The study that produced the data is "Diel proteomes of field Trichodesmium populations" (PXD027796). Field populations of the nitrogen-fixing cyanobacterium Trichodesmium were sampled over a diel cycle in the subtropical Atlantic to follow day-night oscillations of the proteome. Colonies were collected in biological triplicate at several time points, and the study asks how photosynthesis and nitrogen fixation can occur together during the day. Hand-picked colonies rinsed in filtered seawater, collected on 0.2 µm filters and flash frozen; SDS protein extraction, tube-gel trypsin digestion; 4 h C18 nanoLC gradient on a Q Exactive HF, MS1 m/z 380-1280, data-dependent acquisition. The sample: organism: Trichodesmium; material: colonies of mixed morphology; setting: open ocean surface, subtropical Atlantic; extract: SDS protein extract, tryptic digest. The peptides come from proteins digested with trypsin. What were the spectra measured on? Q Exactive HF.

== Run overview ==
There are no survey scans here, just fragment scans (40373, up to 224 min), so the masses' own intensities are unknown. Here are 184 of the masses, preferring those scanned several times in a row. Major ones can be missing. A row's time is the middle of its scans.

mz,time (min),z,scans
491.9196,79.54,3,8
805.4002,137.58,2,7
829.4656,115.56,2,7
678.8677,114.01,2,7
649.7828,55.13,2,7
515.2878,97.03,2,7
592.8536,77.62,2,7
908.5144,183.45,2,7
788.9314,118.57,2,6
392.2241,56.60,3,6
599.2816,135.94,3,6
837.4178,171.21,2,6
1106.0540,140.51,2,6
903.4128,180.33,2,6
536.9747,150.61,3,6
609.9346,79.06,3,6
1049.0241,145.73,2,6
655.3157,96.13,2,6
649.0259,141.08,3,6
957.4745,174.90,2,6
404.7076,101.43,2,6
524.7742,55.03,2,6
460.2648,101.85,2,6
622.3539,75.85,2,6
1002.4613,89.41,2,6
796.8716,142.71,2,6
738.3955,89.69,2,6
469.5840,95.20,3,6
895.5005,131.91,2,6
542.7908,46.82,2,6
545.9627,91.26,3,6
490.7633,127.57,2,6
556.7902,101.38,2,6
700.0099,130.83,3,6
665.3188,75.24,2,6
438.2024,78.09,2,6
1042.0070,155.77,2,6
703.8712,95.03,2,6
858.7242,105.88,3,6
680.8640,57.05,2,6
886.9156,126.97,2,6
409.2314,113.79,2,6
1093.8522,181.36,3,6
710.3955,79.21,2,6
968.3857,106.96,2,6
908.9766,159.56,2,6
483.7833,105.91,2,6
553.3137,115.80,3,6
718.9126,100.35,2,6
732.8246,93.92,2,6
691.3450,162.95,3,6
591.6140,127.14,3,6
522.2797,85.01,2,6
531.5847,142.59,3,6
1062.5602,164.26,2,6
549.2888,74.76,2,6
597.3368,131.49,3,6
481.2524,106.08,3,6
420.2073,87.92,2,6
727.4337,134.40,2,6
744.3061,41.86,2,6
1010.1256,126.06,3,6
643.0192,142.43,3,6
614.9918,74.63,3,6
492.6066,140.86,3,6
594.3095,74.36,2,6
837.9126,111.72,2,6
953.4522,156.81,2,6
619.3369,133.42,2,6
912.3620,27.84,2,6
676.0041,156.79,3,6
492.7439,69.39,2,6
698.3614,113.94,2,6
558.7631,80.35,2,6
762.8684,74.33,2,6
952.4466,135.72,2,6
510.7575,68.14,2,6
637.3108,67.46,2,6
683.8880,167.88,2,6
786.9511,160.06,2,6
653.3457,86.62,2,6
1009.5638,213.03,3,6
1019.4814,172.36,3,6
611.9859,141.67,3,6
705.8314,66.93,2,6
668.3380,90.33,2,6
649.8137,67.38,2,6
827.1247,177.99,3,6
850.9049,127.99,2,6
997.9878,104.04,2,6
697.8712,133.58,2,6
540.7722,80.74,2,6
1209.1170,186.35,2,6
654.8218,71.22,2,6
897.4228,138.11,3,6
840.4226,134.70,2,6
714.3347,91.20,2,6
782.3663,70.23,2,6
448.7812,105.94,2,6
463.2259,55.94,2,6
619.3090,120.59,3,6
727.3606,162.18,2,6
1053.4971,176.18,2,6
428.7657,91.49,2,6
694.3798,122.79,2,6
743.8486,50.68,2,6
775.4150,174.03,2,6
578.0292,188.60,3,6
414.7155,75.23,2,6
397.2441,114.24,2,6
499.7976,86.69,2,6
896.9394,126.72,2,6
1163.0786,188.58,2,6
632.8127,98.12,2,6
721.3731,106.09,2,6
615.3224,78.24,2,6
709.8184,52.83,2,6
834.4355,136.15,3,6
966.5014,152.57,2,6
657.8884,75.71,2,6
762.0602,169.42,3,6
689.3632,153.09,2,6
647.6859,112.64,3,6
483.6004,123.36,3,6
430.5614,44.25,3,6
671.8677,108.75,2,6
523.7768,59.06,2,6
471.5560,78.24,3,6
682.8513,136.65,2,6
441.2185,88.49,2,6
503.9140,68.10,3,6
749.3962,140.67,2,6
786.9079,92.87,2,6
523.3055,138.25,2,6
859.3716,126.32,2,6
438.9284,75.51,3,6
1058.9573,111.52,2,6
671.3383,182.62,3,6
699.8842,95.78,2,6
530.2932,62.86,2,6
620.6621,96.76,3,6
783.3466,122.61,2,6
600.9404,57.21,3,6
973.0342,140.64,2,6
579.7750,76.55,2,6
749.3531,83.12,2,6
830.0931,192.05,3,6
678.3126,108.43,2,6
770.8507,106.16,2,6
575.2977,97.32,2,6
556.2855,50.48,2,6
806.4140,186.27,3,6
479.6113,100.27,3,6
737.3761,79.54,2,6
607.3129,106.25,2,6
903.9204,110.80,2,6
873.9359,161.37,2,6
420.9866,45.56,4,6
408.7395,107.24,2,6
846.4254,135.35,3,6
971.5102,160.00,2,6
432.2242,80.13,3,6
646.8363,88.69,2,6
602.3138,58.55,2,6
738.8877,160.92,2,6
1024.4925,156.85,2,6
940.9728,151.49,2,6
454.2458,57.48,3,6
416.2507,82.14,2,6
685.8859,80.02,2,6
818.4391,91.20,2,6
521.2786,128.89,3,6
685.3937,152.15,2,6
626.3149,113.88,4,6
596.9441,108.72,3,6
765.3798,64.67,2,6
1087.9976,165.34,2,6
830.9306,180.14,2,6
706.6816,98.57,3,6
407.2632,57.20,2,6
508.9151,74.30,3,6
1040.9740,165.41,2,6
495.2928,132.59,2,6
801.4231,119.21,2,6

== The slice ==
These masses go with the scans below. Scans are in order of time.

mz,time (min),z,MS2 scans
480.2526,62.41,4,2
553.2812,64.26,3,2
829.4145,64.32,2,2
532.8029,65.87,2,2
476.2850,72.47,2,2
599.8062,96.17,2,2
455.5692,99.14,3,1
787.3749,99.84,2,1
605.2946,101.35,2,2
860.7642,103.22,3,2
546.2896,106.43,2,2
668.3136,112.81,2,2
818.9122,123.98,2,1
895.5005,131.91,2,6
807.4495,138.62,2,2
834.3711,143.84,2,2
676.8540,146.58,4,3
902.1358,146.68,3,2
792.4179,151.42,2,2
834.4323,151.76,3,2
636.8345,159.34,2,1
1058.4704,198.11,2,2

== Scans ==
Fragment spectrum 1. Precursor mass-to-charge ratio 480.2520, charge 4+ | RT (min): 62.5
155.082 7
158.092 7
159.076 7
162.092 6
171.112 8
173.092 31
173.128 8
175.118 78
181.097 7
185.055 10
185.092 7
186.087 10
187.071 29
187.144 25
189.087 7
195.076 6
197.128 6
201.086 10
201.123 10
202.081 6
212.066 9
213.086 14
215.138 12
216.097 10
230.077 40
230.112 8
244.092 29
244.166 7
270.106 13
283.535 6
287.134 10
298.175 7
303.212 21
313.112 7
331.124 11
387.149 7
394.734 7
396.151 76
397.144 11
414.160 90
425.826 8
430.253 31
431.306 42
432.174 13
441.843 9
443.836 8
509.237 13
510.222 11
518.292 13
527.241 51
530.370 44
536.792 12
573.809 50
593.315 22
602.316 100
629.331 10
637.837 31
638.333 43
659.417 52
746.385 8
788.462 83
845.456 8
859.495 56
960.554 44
Proposed peptides: unassigned

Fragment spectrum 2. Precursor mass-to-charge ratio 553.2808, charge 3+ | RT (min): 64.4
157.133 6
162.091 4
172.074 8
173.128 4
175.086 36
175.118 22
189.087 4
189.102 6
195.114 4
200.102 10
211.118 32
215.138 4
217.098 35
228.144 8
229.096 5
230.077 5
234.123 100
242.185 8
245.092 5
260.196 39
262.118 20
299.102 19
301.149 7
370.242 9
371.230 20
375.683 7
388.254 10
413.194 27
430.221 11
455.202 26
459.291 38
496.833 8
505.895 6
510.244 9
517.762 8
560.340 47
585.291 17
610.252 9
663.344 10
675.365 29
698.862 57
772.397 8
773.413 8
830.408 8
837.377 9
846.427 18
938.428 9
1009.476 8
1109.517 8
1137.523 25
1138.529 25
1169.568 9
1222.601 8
Proposed peptides: {"NFARPPEGNDTAQIK": 0.99}
Fragment matches: 195.114 (internal PP), 200.102 (internal AQ), 228.144 (internal AR), 230.077 (internal ND), 234.123 (a2), 242.185 (y2-18), 245.092 (b2-17), 260.196 (y2), 262.118 (b2), 301.149 (internal TAQ), 370.242 (y3-18), 371.230 (y3-17), 388.254 (y3), 459.291 (y4), 560.340 (y5), 585.291 (y11(2+)), 663.344 (y12(2+)), 675.365 (y6), 698.862 (y13(2+)), 772.397 (y14(2+)), 846.427 (y8), 1169.568 (y11)

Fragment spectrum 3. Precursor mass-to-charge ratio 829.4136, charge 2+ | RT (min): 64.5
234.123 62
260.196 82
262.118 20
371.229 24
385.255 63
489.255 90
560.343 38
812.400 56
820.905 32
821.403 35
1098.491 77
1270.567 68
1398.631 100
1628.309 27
Same neutral mass as scan 2, at another charge and at about the same time. Recurring here: scan 2's b2, y2 and y5.
Proposed peptides: {"NFARPPEGNDTAQIK": 0.90}
Fragment matches: 234.123 (a2), 260.196 (y2), 262.118 (b2), 371.229 (y3-17), 489.255 (b4), 560.343 (y5), 812.400 (b7), 820.905 (precursor-17(2+)), 821.403 (precursor-17(2+) iso1), 1098.491 (b10), 1270.567 (b12), 1398.631 (b13)

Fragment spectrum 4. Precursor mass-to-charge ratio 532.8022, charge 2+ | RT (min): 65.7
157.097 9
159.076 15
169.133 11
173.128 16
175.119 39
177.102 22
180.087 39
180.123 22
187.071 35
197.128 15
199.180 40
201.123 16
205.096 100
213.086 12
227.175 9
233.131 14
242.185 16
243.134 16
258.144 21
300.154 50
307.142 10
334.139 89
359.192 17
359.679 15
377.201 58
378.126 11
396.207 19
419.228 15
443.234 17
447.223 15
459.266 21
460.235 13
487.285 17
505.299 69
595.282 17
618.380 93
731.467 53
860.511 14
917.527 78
Proposed peptides: {"FGEIIKTEK": 0.99}
Fragment matches: 159.076 (internal GE-28), 177.102 (a2), 187.071 (internal GE), 199.180 (internal II-28), 205.096 (b2), 227.175 (internal II), 242.185 (internal IK), 243.134 (internal EI), 258.144 (y2-18), 300.154 (internal GEI), 334.139 (b3), 359.192 (y3-18), 377.201 (y3), 419.228 (a4), 447.223 (b4), 459.266 (y8(2+)), 487.285 (y4-18), 505.299 (y4), 618.380 (y5), 731.467 (y6), 860.511 (y7), 917.527 (y8)

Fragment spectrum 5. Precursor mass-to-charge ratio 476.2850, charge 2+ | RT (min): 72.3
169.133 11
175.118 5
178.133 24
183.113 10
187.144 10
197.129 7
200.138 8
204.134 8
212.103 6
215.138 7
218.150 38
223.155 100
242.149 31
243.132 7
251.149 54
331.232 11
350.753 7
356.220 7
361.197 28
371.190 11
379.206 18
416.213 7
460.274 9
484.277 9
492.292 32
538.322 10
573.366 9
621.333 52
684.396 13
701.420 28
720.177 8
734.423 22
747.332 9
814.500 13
Proposed peptides: {"HIQLELAK": 0.99}
Fragment matches: 200.138 (y2-18), 215.138 (internal LE-28), 218.150 (y2), 223.155 (a2), 242.149 (internal IQ), 243.132 (internal LE), 251.149 (b2), 331.232 (y3), 361.197 (b3-18), 371.190 (internal QLE), 379.206 (b3), 460.274 (y4), 484.277 (internal IQLE), 492.292 (b4), 573.366 (y5), 621.333 (b5), 684.396 (y6-17), 701.420 (y6), 734.423 (b6), 814.500 (y7)

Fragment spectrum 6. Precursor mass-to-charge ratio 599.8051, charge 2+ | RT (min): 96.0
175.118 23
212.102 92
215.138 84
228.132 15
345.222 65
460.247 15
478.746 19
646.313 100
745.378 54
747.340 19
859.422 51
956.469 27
Proposed peptides: {"EIPNVGEDGLR": 0.99}
Fragment matches: 175.118 (y1), 212.102 (internal PN), 215.138 (a2), 345.222 (y3), 460.247 (y4), 478.746 (y9(2+)), 646.313 (y6), 745.378 (y7), 859.422 (y8), 956.469 (y9)

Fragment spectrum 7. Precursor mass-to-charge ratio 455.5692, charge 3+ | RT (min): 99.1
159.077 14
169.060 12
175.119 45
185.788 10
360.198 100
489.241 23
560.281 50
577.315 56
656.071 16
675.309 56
Proposed peptides: {"KWYVIDAEGQR": 0.99}
Fragment matches: 175.119 (y1), 360.198 (y3), 489.241 (y4), 560.281 (y5), 577.315 (b4), 675.309 (y6)

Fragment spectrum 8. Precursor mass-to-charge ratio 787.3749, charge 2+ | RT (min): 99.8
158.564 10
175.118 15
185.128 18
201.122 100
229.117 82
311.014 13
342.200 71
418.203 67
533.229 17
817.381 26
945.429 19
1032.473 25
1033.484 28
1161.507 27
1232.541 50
Proposed peptides: {"DILAESQGNLDQDR": 0.99}
Fragment matches: 175.118 (y1), 185.128 (internal LA), 201.122 (a2), 229.117 (b2), 342.200 (b3), 418.203 (y3), 533.229 (y4), 817.381 (y7), 945.429 (y8), 1032.473 (y9), 1033.484 (y9 iso1), 1161.507 (y10), 1232.541 (y11)

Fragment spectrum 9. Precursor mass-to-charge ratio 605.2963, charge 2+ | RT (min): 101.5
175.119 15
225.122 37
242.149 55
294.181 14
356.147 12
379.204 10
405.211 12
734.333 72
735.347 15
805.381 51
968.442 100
Proposed peptides: {"LQYAPEEFGR": 0.99}
Fragment matches: 175.119 (y1), 225.122 (b2-17), 242.149 (b2), 379.204 (y3), 405.211 (b3), 805.381 (y7), 968.442 (y8)

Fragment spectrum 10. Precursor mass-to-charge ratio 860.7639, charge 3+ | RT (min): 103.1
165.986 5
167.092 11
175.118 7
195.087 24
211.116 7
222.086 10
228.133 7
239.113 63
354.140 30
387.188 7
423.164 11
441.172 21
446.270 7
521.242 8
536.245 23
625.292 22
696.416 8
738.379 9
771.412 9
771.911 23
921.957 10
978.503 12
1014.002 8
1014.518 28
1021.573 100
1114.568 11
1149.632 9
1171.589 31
Proposed peptides: {"THDSIALGEDGPTHQPVEHIASLR": 0.99}
Fragment matches: 175.118 (y1), 211.116 (a2), 239.113 (b2), 354.140 (b3), 387.188 (internal DSIA), 423.164 (b4-18), 441.172 (b4), 446.270 (y4), 536.245 (b5-18), 625.292 (b6), 696.416 (y6), 738.379 (b7), 771.412 (y14(2+)), 921.957 (y17(2+)), 978.503 (y18(2+)), 1021.573 (y9), 1149.632 (y10), 1171.589 (y22(2+))

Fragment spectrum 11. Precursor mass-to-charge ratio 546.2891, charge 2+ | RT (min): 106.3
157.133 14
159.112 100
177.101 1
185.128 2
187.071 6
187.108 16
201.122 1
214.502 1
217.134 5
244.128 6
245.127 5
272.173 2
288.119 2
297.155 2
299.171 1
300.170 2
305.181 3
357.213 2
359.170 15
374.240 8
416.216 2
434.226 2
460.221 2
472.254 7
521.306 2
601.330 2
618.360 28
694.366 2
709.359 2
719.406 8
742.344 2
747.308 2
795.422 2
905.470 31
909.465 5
Proposed peptides: {"SVGETPFNLK": 0.99}
Fragment matches: 159.112 (a2), 187.071 (internal GE), 187.108 (b2), 217.134 (internal PF-28), 244.128 (b3), 245.127 (internal PF), 288.119 (internal GET), 357.213 (y3-17), 359.170 (internal PFN), 374.240 (y3), 416.216 (y7-17(2+)), 460.221 (internal TPFN), 472.254 (internal PFNL), 521.306 (y4), 601.330 (y5-17), 618.360 (y5), 719.406 (y6), 905.470 (y8)

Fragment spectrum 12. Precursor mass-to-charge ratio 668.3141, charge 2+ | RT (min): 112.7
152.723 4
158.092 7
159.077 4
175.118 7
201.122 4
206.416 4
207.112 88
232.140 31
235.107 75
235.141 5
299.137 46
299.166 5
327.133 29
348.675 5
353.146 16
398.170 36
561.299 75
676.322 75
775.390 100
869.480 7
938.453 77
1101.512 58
Proposed peptides: {"AYYYVDSIEGR": 0.99}
Fragment matches: 158.092 (y1-17), 175.118 (y1), 201.122 (internal SI), 207.112 (a2), 232.140 (y2), 235.107 (b2), 299.137 (internal YY-28), 327.133 (internal YY), 398.170 (b3), 561.299 (y5), 676.322 (y6), 775.390 (y7), 938.453 (y8), 1101.512 (y9)

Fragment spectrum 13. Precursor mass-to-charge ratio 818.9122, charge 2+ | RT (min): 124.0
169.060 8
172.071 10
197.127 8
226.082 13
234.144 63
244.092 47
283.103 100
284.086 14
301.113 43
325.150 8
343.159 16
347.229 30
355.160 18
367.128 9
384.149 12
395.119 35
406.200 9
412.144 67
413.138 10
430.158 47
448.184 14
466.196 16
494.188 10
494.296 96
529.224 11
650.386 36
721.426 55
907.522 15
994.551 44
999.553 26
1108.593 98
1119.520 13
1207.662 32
Proposed peptides: {"EGNEVNSSVAGVFISK": 0.99}
Fragment matches: 169.060 (b2-18), 172.071 (internal GN), 226.082 (internal NE-18), 234.144 (y2), 244.092 (internal NE), 283.103 (b3-18), 284.086 (b3-17), 301.113 (b3), 325.150 (internal NEV-18), 343.159 (internal NEV), 347.229 (y3), 412.144 (b4-18), 430.158 (b4), 494.296 (y4), 529.224 (b5), 650.386 (y6), 721.426 (y7), 907.522 (y9), 994.551 (y10), 1108.593 (y11), 1207.662 (y12)

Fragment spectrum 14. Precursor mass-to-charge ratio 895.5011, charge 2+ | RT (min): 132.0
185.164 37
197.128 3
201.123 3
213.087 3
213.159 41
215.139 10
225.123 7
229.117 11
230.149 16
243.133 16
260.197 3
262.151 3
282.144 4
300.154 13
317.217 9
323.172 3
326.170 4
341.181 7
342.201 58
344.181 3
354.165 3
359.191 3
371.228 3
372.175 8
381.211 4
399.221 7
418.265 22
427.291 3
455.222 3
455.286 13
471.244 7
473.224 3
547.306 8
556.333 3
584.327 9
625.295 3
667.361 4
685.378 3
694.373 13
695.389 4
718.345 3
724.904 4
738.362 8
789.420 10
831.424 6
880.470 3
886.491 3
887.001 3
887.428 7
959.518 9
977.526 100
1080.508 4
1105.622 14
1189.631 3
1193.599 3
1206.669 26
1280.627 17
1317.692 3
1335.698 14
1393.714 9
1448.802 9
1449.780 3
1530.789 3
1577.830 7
Proposed peptides: no peptide assigned

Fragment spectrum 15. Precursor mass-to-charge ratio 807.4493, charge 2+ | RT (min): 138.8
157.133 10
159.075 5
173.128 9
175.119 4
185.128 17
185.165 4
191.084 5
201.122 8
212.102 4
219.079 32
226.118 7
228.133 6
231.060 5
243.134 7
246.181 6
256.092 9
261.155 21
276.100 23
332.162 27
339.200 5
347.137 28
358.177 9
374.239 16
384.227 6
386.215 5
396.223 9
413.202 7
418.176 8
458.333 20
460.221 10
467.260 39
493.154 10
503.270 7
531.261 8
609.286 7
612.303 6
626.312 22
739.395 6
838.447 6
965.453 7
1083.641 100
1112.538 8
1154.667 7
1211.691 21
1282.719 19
Proposed peptides: {"ALM[Oxidation]AGAPSVENVLVVK": 0.90}
Fragment matches: 157.133 (a2), 185.128 (b2), 191.084 (internal M[Oxidation]A-28), 219.079 (internal M[Oxidation]A), 226.118 (internal GAP), 246.181 (y2), 276.100 (internal M[Oxidation]AG), 332.162 (b3), 339.200 (b4-64), 347.137 (internal M[Oxidation]AGA), 396.223 (b5-64), 413.202 (internal PSVE), 458.333 (y4), 460.221 (b5), 467.260 (b6-64), 531.261 (b6), 626.312 (internal PSVENV), 1083.641 (y10), 1154.667 (y11), 1211.691 (y12), 1282.719 (y13)

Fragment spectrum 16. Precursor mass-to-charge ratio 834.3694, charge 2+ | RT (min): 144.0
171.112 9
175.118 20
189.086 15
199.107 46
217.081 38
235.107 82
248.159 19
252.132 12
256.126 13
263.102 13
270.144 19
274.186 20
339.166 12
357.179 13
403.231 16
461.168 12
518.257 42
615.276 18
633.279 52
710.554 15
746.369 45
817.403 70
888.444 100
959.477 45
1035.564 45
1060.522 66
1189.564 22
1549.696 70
Proposed peptides: {"DFSEETAAAIDDEVR": 0.99}
Fragment matches: 175.118 (y1), 189.086 (internal SE-28), 217.081 (internal SE), 235.107 (a2), 263.102 (b2), 274.186 (y2), 403.231 (y3), 461.168 (b4-18), 518.257 (y4), 615.276 (y5-18), 633.279 (y5), 746.369 (y6), 817.403 (y7), 888.444 (y8), 959.477 (y9), 1060.522 (y10), 1189.564 (y11)

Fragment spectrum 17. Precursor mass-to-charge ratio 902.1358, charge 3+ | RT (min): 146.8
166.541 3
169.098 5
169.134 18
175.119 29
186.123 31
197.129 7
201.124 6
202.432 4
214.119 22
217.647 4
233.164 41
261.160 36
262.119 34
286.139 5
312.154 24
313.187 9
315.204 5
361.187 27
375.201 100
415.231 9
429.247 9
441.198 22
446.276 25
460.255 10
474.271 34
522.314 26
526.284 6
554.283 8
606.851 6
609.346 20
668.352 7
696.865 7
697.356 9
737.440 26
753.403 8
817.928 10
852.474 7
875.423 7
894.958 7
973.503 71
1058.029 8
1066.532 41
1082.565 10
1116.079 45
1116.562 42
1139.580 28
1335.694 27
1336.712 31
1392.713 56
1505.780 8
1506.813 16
Proposed peptides: {"IFNVVGEPVDELGPVGTEDKSPIHR": 0.99}
Fragment matches: 169.134 (internal PV-28), 175.119 (y1), 186.123 (internal NV-28), 197.129 (internal PV), 214.119 (internal NV), 233.164 (a2), 261.160 (b2), 262.119 (internal FN), 286.139 (internal VGE), 312.154 (internal PVD), 313.187 (internal NVV), 361.187 (internal FNV), 375.201 (b3), 441.198 (internal EPVD), 446.276 (a4), 460.255 (internal FNVV), 474.271 (b4), 522.314 (y4), 554.283 (internal PVDEL), 609.346 (y5), 668.352 (y12(2+)), 696.865 (y13(2+)), 737.440 (y6), 753.403 (y14(2+)), 817.928 (y15(2+)), 852.474 (y7), 973.503 (y18(2+)), 1058.029 (y20-17(2+)), 1066.532 (y20(2+)), 1082.565 (y9), 1139.580 (y10), 1335.694 (y12), 1392.713 (y13)

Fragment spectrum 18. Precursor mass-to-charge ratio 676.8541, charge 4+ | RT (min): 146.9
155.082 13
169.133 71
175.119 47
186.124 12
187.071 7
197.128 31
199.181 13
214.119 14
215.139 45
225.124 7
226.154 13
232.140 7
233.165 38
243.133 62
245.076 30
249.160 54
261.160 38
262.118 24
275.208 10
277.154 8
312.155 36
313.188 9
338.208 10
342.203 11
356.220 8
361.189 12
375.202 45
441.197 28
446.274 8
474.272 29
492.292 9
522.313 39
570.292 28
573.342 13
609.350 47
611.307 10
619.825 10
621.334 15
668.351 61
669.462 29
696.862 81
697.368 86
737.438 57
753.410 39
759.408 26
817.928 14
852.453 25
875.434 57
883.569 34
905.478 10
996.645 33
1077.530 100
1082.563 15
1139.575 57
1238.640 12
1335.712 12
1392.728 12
Same neutral mass as scan 17, in a different charge state and at about the same time. The peaks in common include that scan's y9, y10, y12, y12(2+), y13, y13(2+), y14(2+) and y15(2+).
Proposed peptides: {"IFNVVGEPVDELGPVGTEDKSPIHR": 0.99}
Fragment matches: 155.082 (internal GP), 169.133 (internal PV-28), 175.119 (y1), 186.124 (internal NV-28), 187.071 (internal GE), 197.128 (internal PV), 214.119 (internal NV), 215.139 (internal EL-28), 225.124 (internal EL-18), 233.165 (a2), 243.133 (internal EL), 245.076 (internal DE), 261.160 (b2), 262.118 (internal FN), 312.155 (internal PVD), 313.188 (internal NVV), 361.189 (internal FNV), 375.202 (b3), 441.197 (internal EPVD), 446.274 (a4), 474.272 (b4), 522.313 (y4), 570.292 (y10(2+)), 573.342 (b5), 609.350 (y5), 611.307 (y11-17(2+)), 619.825 (y11(2+)), 668.351 (y12(2+)), 696.862 (y13(2+)), 697.368 (y13(2+) iso1), 737.438 (y6), 753.410 (y14(2+)), 759.408 (b7), 817.928 (y15(2+)), 852.453 (y7), 875.434 (y16(2+)), 1082.563 (y9), 1139.575 (y10), 1238.640 (y11), 1335.712 (y12), 1392.728 (y13)

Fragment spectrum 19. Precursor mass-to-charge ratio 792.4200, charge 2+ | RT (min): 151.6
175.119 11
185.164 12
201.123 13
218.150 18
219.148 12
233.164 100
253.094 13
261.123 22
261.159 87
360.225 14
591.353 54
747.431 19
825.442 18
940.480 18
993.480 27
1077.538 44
Proposed peptides: {"FIVFHDAYPYLAK": 0.90}
Fragment matches: 201.123 (y2-17), 218.150 (y2), 233.164 (a2), 253.094 (internal HD), 261.123 (internal YP), 261.159 (b2), 360.225 (b3), 591.353 (y5), 825.442 (y7), 940.480 (y8), 993.480 (b8), 1077.538 (y9)

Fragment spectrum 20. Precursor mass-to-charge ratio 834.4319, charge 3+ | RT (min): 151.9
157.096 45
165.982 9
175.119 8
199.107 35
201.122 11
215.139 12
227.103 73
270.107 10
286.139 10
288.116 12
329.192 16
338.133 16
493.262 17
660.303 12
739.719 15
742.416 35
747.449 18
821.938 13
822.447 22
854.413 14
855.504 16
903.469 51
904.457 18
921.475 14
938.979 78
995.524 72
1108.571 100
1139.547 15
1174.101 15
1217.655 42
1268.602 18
Proposed peptides: {"GVEPEIAYGRPDAYQLTQALGPR": 0.99}
Fragment matches: 157.096 (b2), 175.119 (y1), 199.107 (internal EP-28), 215.139 (internal LT), 227.103 (internal EP), 286.139 (b3), 329.192 (y3), 742.416 (y7), 821.938 (y15(2+)), 822.447 (y15(2+) iso1), 855.504 (y8), 903.469 (y16(2+)), 938.979 (y17(2+)), 995.524 (y18(2+)), 1108.571 (y20(2+)), 1217.655 (y11)

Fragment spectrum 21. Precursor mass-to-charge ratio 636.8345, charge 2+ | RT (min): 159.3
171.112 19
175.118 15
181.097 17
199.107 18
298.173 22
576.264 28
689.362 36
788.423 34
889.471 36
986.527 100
Proposed peptides: {"[Acetyl]-MIPTVIEQSGR": 0.99}
Fragment matches: 171.112 (internal PT-28), 175.118 (y1), 181.097 (internal PT-18), 199.107 (internal PT), 298.173 (internal PTV), 576.264 (y5), 689.362 (y6), 788.423 (y7), 889.471 (y8), 986.527 (y9)

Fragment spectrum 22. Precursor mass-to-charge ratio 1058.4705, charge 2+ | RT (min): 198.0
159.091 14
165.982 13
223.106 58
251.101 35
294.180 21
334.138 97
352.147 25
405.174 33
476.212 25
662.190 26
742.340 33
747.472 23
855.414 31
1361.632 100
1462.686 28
Proposed peptides: {"SYTAAC[Carbamidomethyl]TPDFFLFDADFK": 0.90}
Fragment matches: 223.106 (a2), 251.101 (b2), 294.180 (y2), 334.138 (b3-18), 352.147 (b3), 405.174 (b4-18), 476.212 (b5-18), 742.340 (y6), 855.414 (y7), 1361.632 (y11), 1462.686 (y12)

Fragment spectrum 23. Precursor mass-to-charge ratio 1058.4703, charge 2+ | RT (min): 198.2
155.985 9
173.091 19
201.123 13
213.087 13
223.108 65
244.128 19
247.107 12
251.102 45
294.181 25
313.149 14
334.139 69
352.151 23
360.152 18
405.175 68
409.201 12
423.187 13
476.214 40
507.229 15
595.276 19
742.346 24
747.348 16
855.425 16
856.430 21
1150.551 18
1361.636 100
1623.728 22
The same precursor as scan 22 and at about the same time. The peaks in common include that scan's b2, b3, y2, y6, y7 and y11.
Proposed peptides: {"SYTAAC[Carbamidomethyl]TPDFFLFDADFK": 0.99}
Fragment matches: 173.091 (internal TA), 213.087 (internal PD), 223.108 (a2), 244.128 (internal TAA), 251.102 (b2), 294.181 (y2), 334.139 (b3-18), 352.151 (b3), 360.152 (internal PDF), 405.175 (b4-18), 409.201 (y3), 423.187 (b4), 476.214 (b5-18), 595.276 (y5), 742.346 (y6), 855.425 (y7), 1361.636 (y11)

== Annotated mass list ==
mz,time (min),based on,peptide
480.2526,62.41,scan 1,unassigned
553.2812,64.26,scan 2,NFARPPEGNDTAQIK
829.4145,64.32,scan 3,NFARPPEGNDTAQIK
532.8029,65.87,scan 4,FGEIIKTEK
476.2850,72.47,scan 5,HIQLELAK
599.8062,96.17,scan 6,EIPNVGEDGLR
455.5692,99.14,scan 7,KWYVIDAEGQR
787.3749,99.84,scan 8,DILAESQGNLDQDR
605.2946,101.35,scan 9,LQYAPEEFGR
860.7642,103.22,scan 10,THDSIALGEDGPTHQPVEHIASLR
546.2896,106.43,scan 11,SVGETPFNLK
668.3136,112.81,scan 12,AYYYVDSIEGR
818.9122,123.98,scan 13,EGNEVNSSVAGVFISK
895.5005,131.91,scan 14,unassigned
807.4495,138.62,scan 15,ALM[Oxidation]AGAPSVENVLVVK
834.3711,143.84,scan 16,DFSEETAAAIDDEVR
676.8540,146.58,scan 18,IFNVVGEPVDELGPVGTEDKSPIHR
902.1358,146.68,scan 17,IFNVVGEPVDELGPVGTEDKSPIHR
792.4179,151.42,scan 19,FIVFHDAYPYLAK
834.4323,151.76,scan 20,GVEPEIAYGRPDAYQLTQALGPR
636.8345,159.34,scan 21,[Acetyl]-MIPTVIEQSGR
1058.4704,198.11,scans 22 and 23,SYTAAC[Carbamidomethyl]TPDFFLFDADFK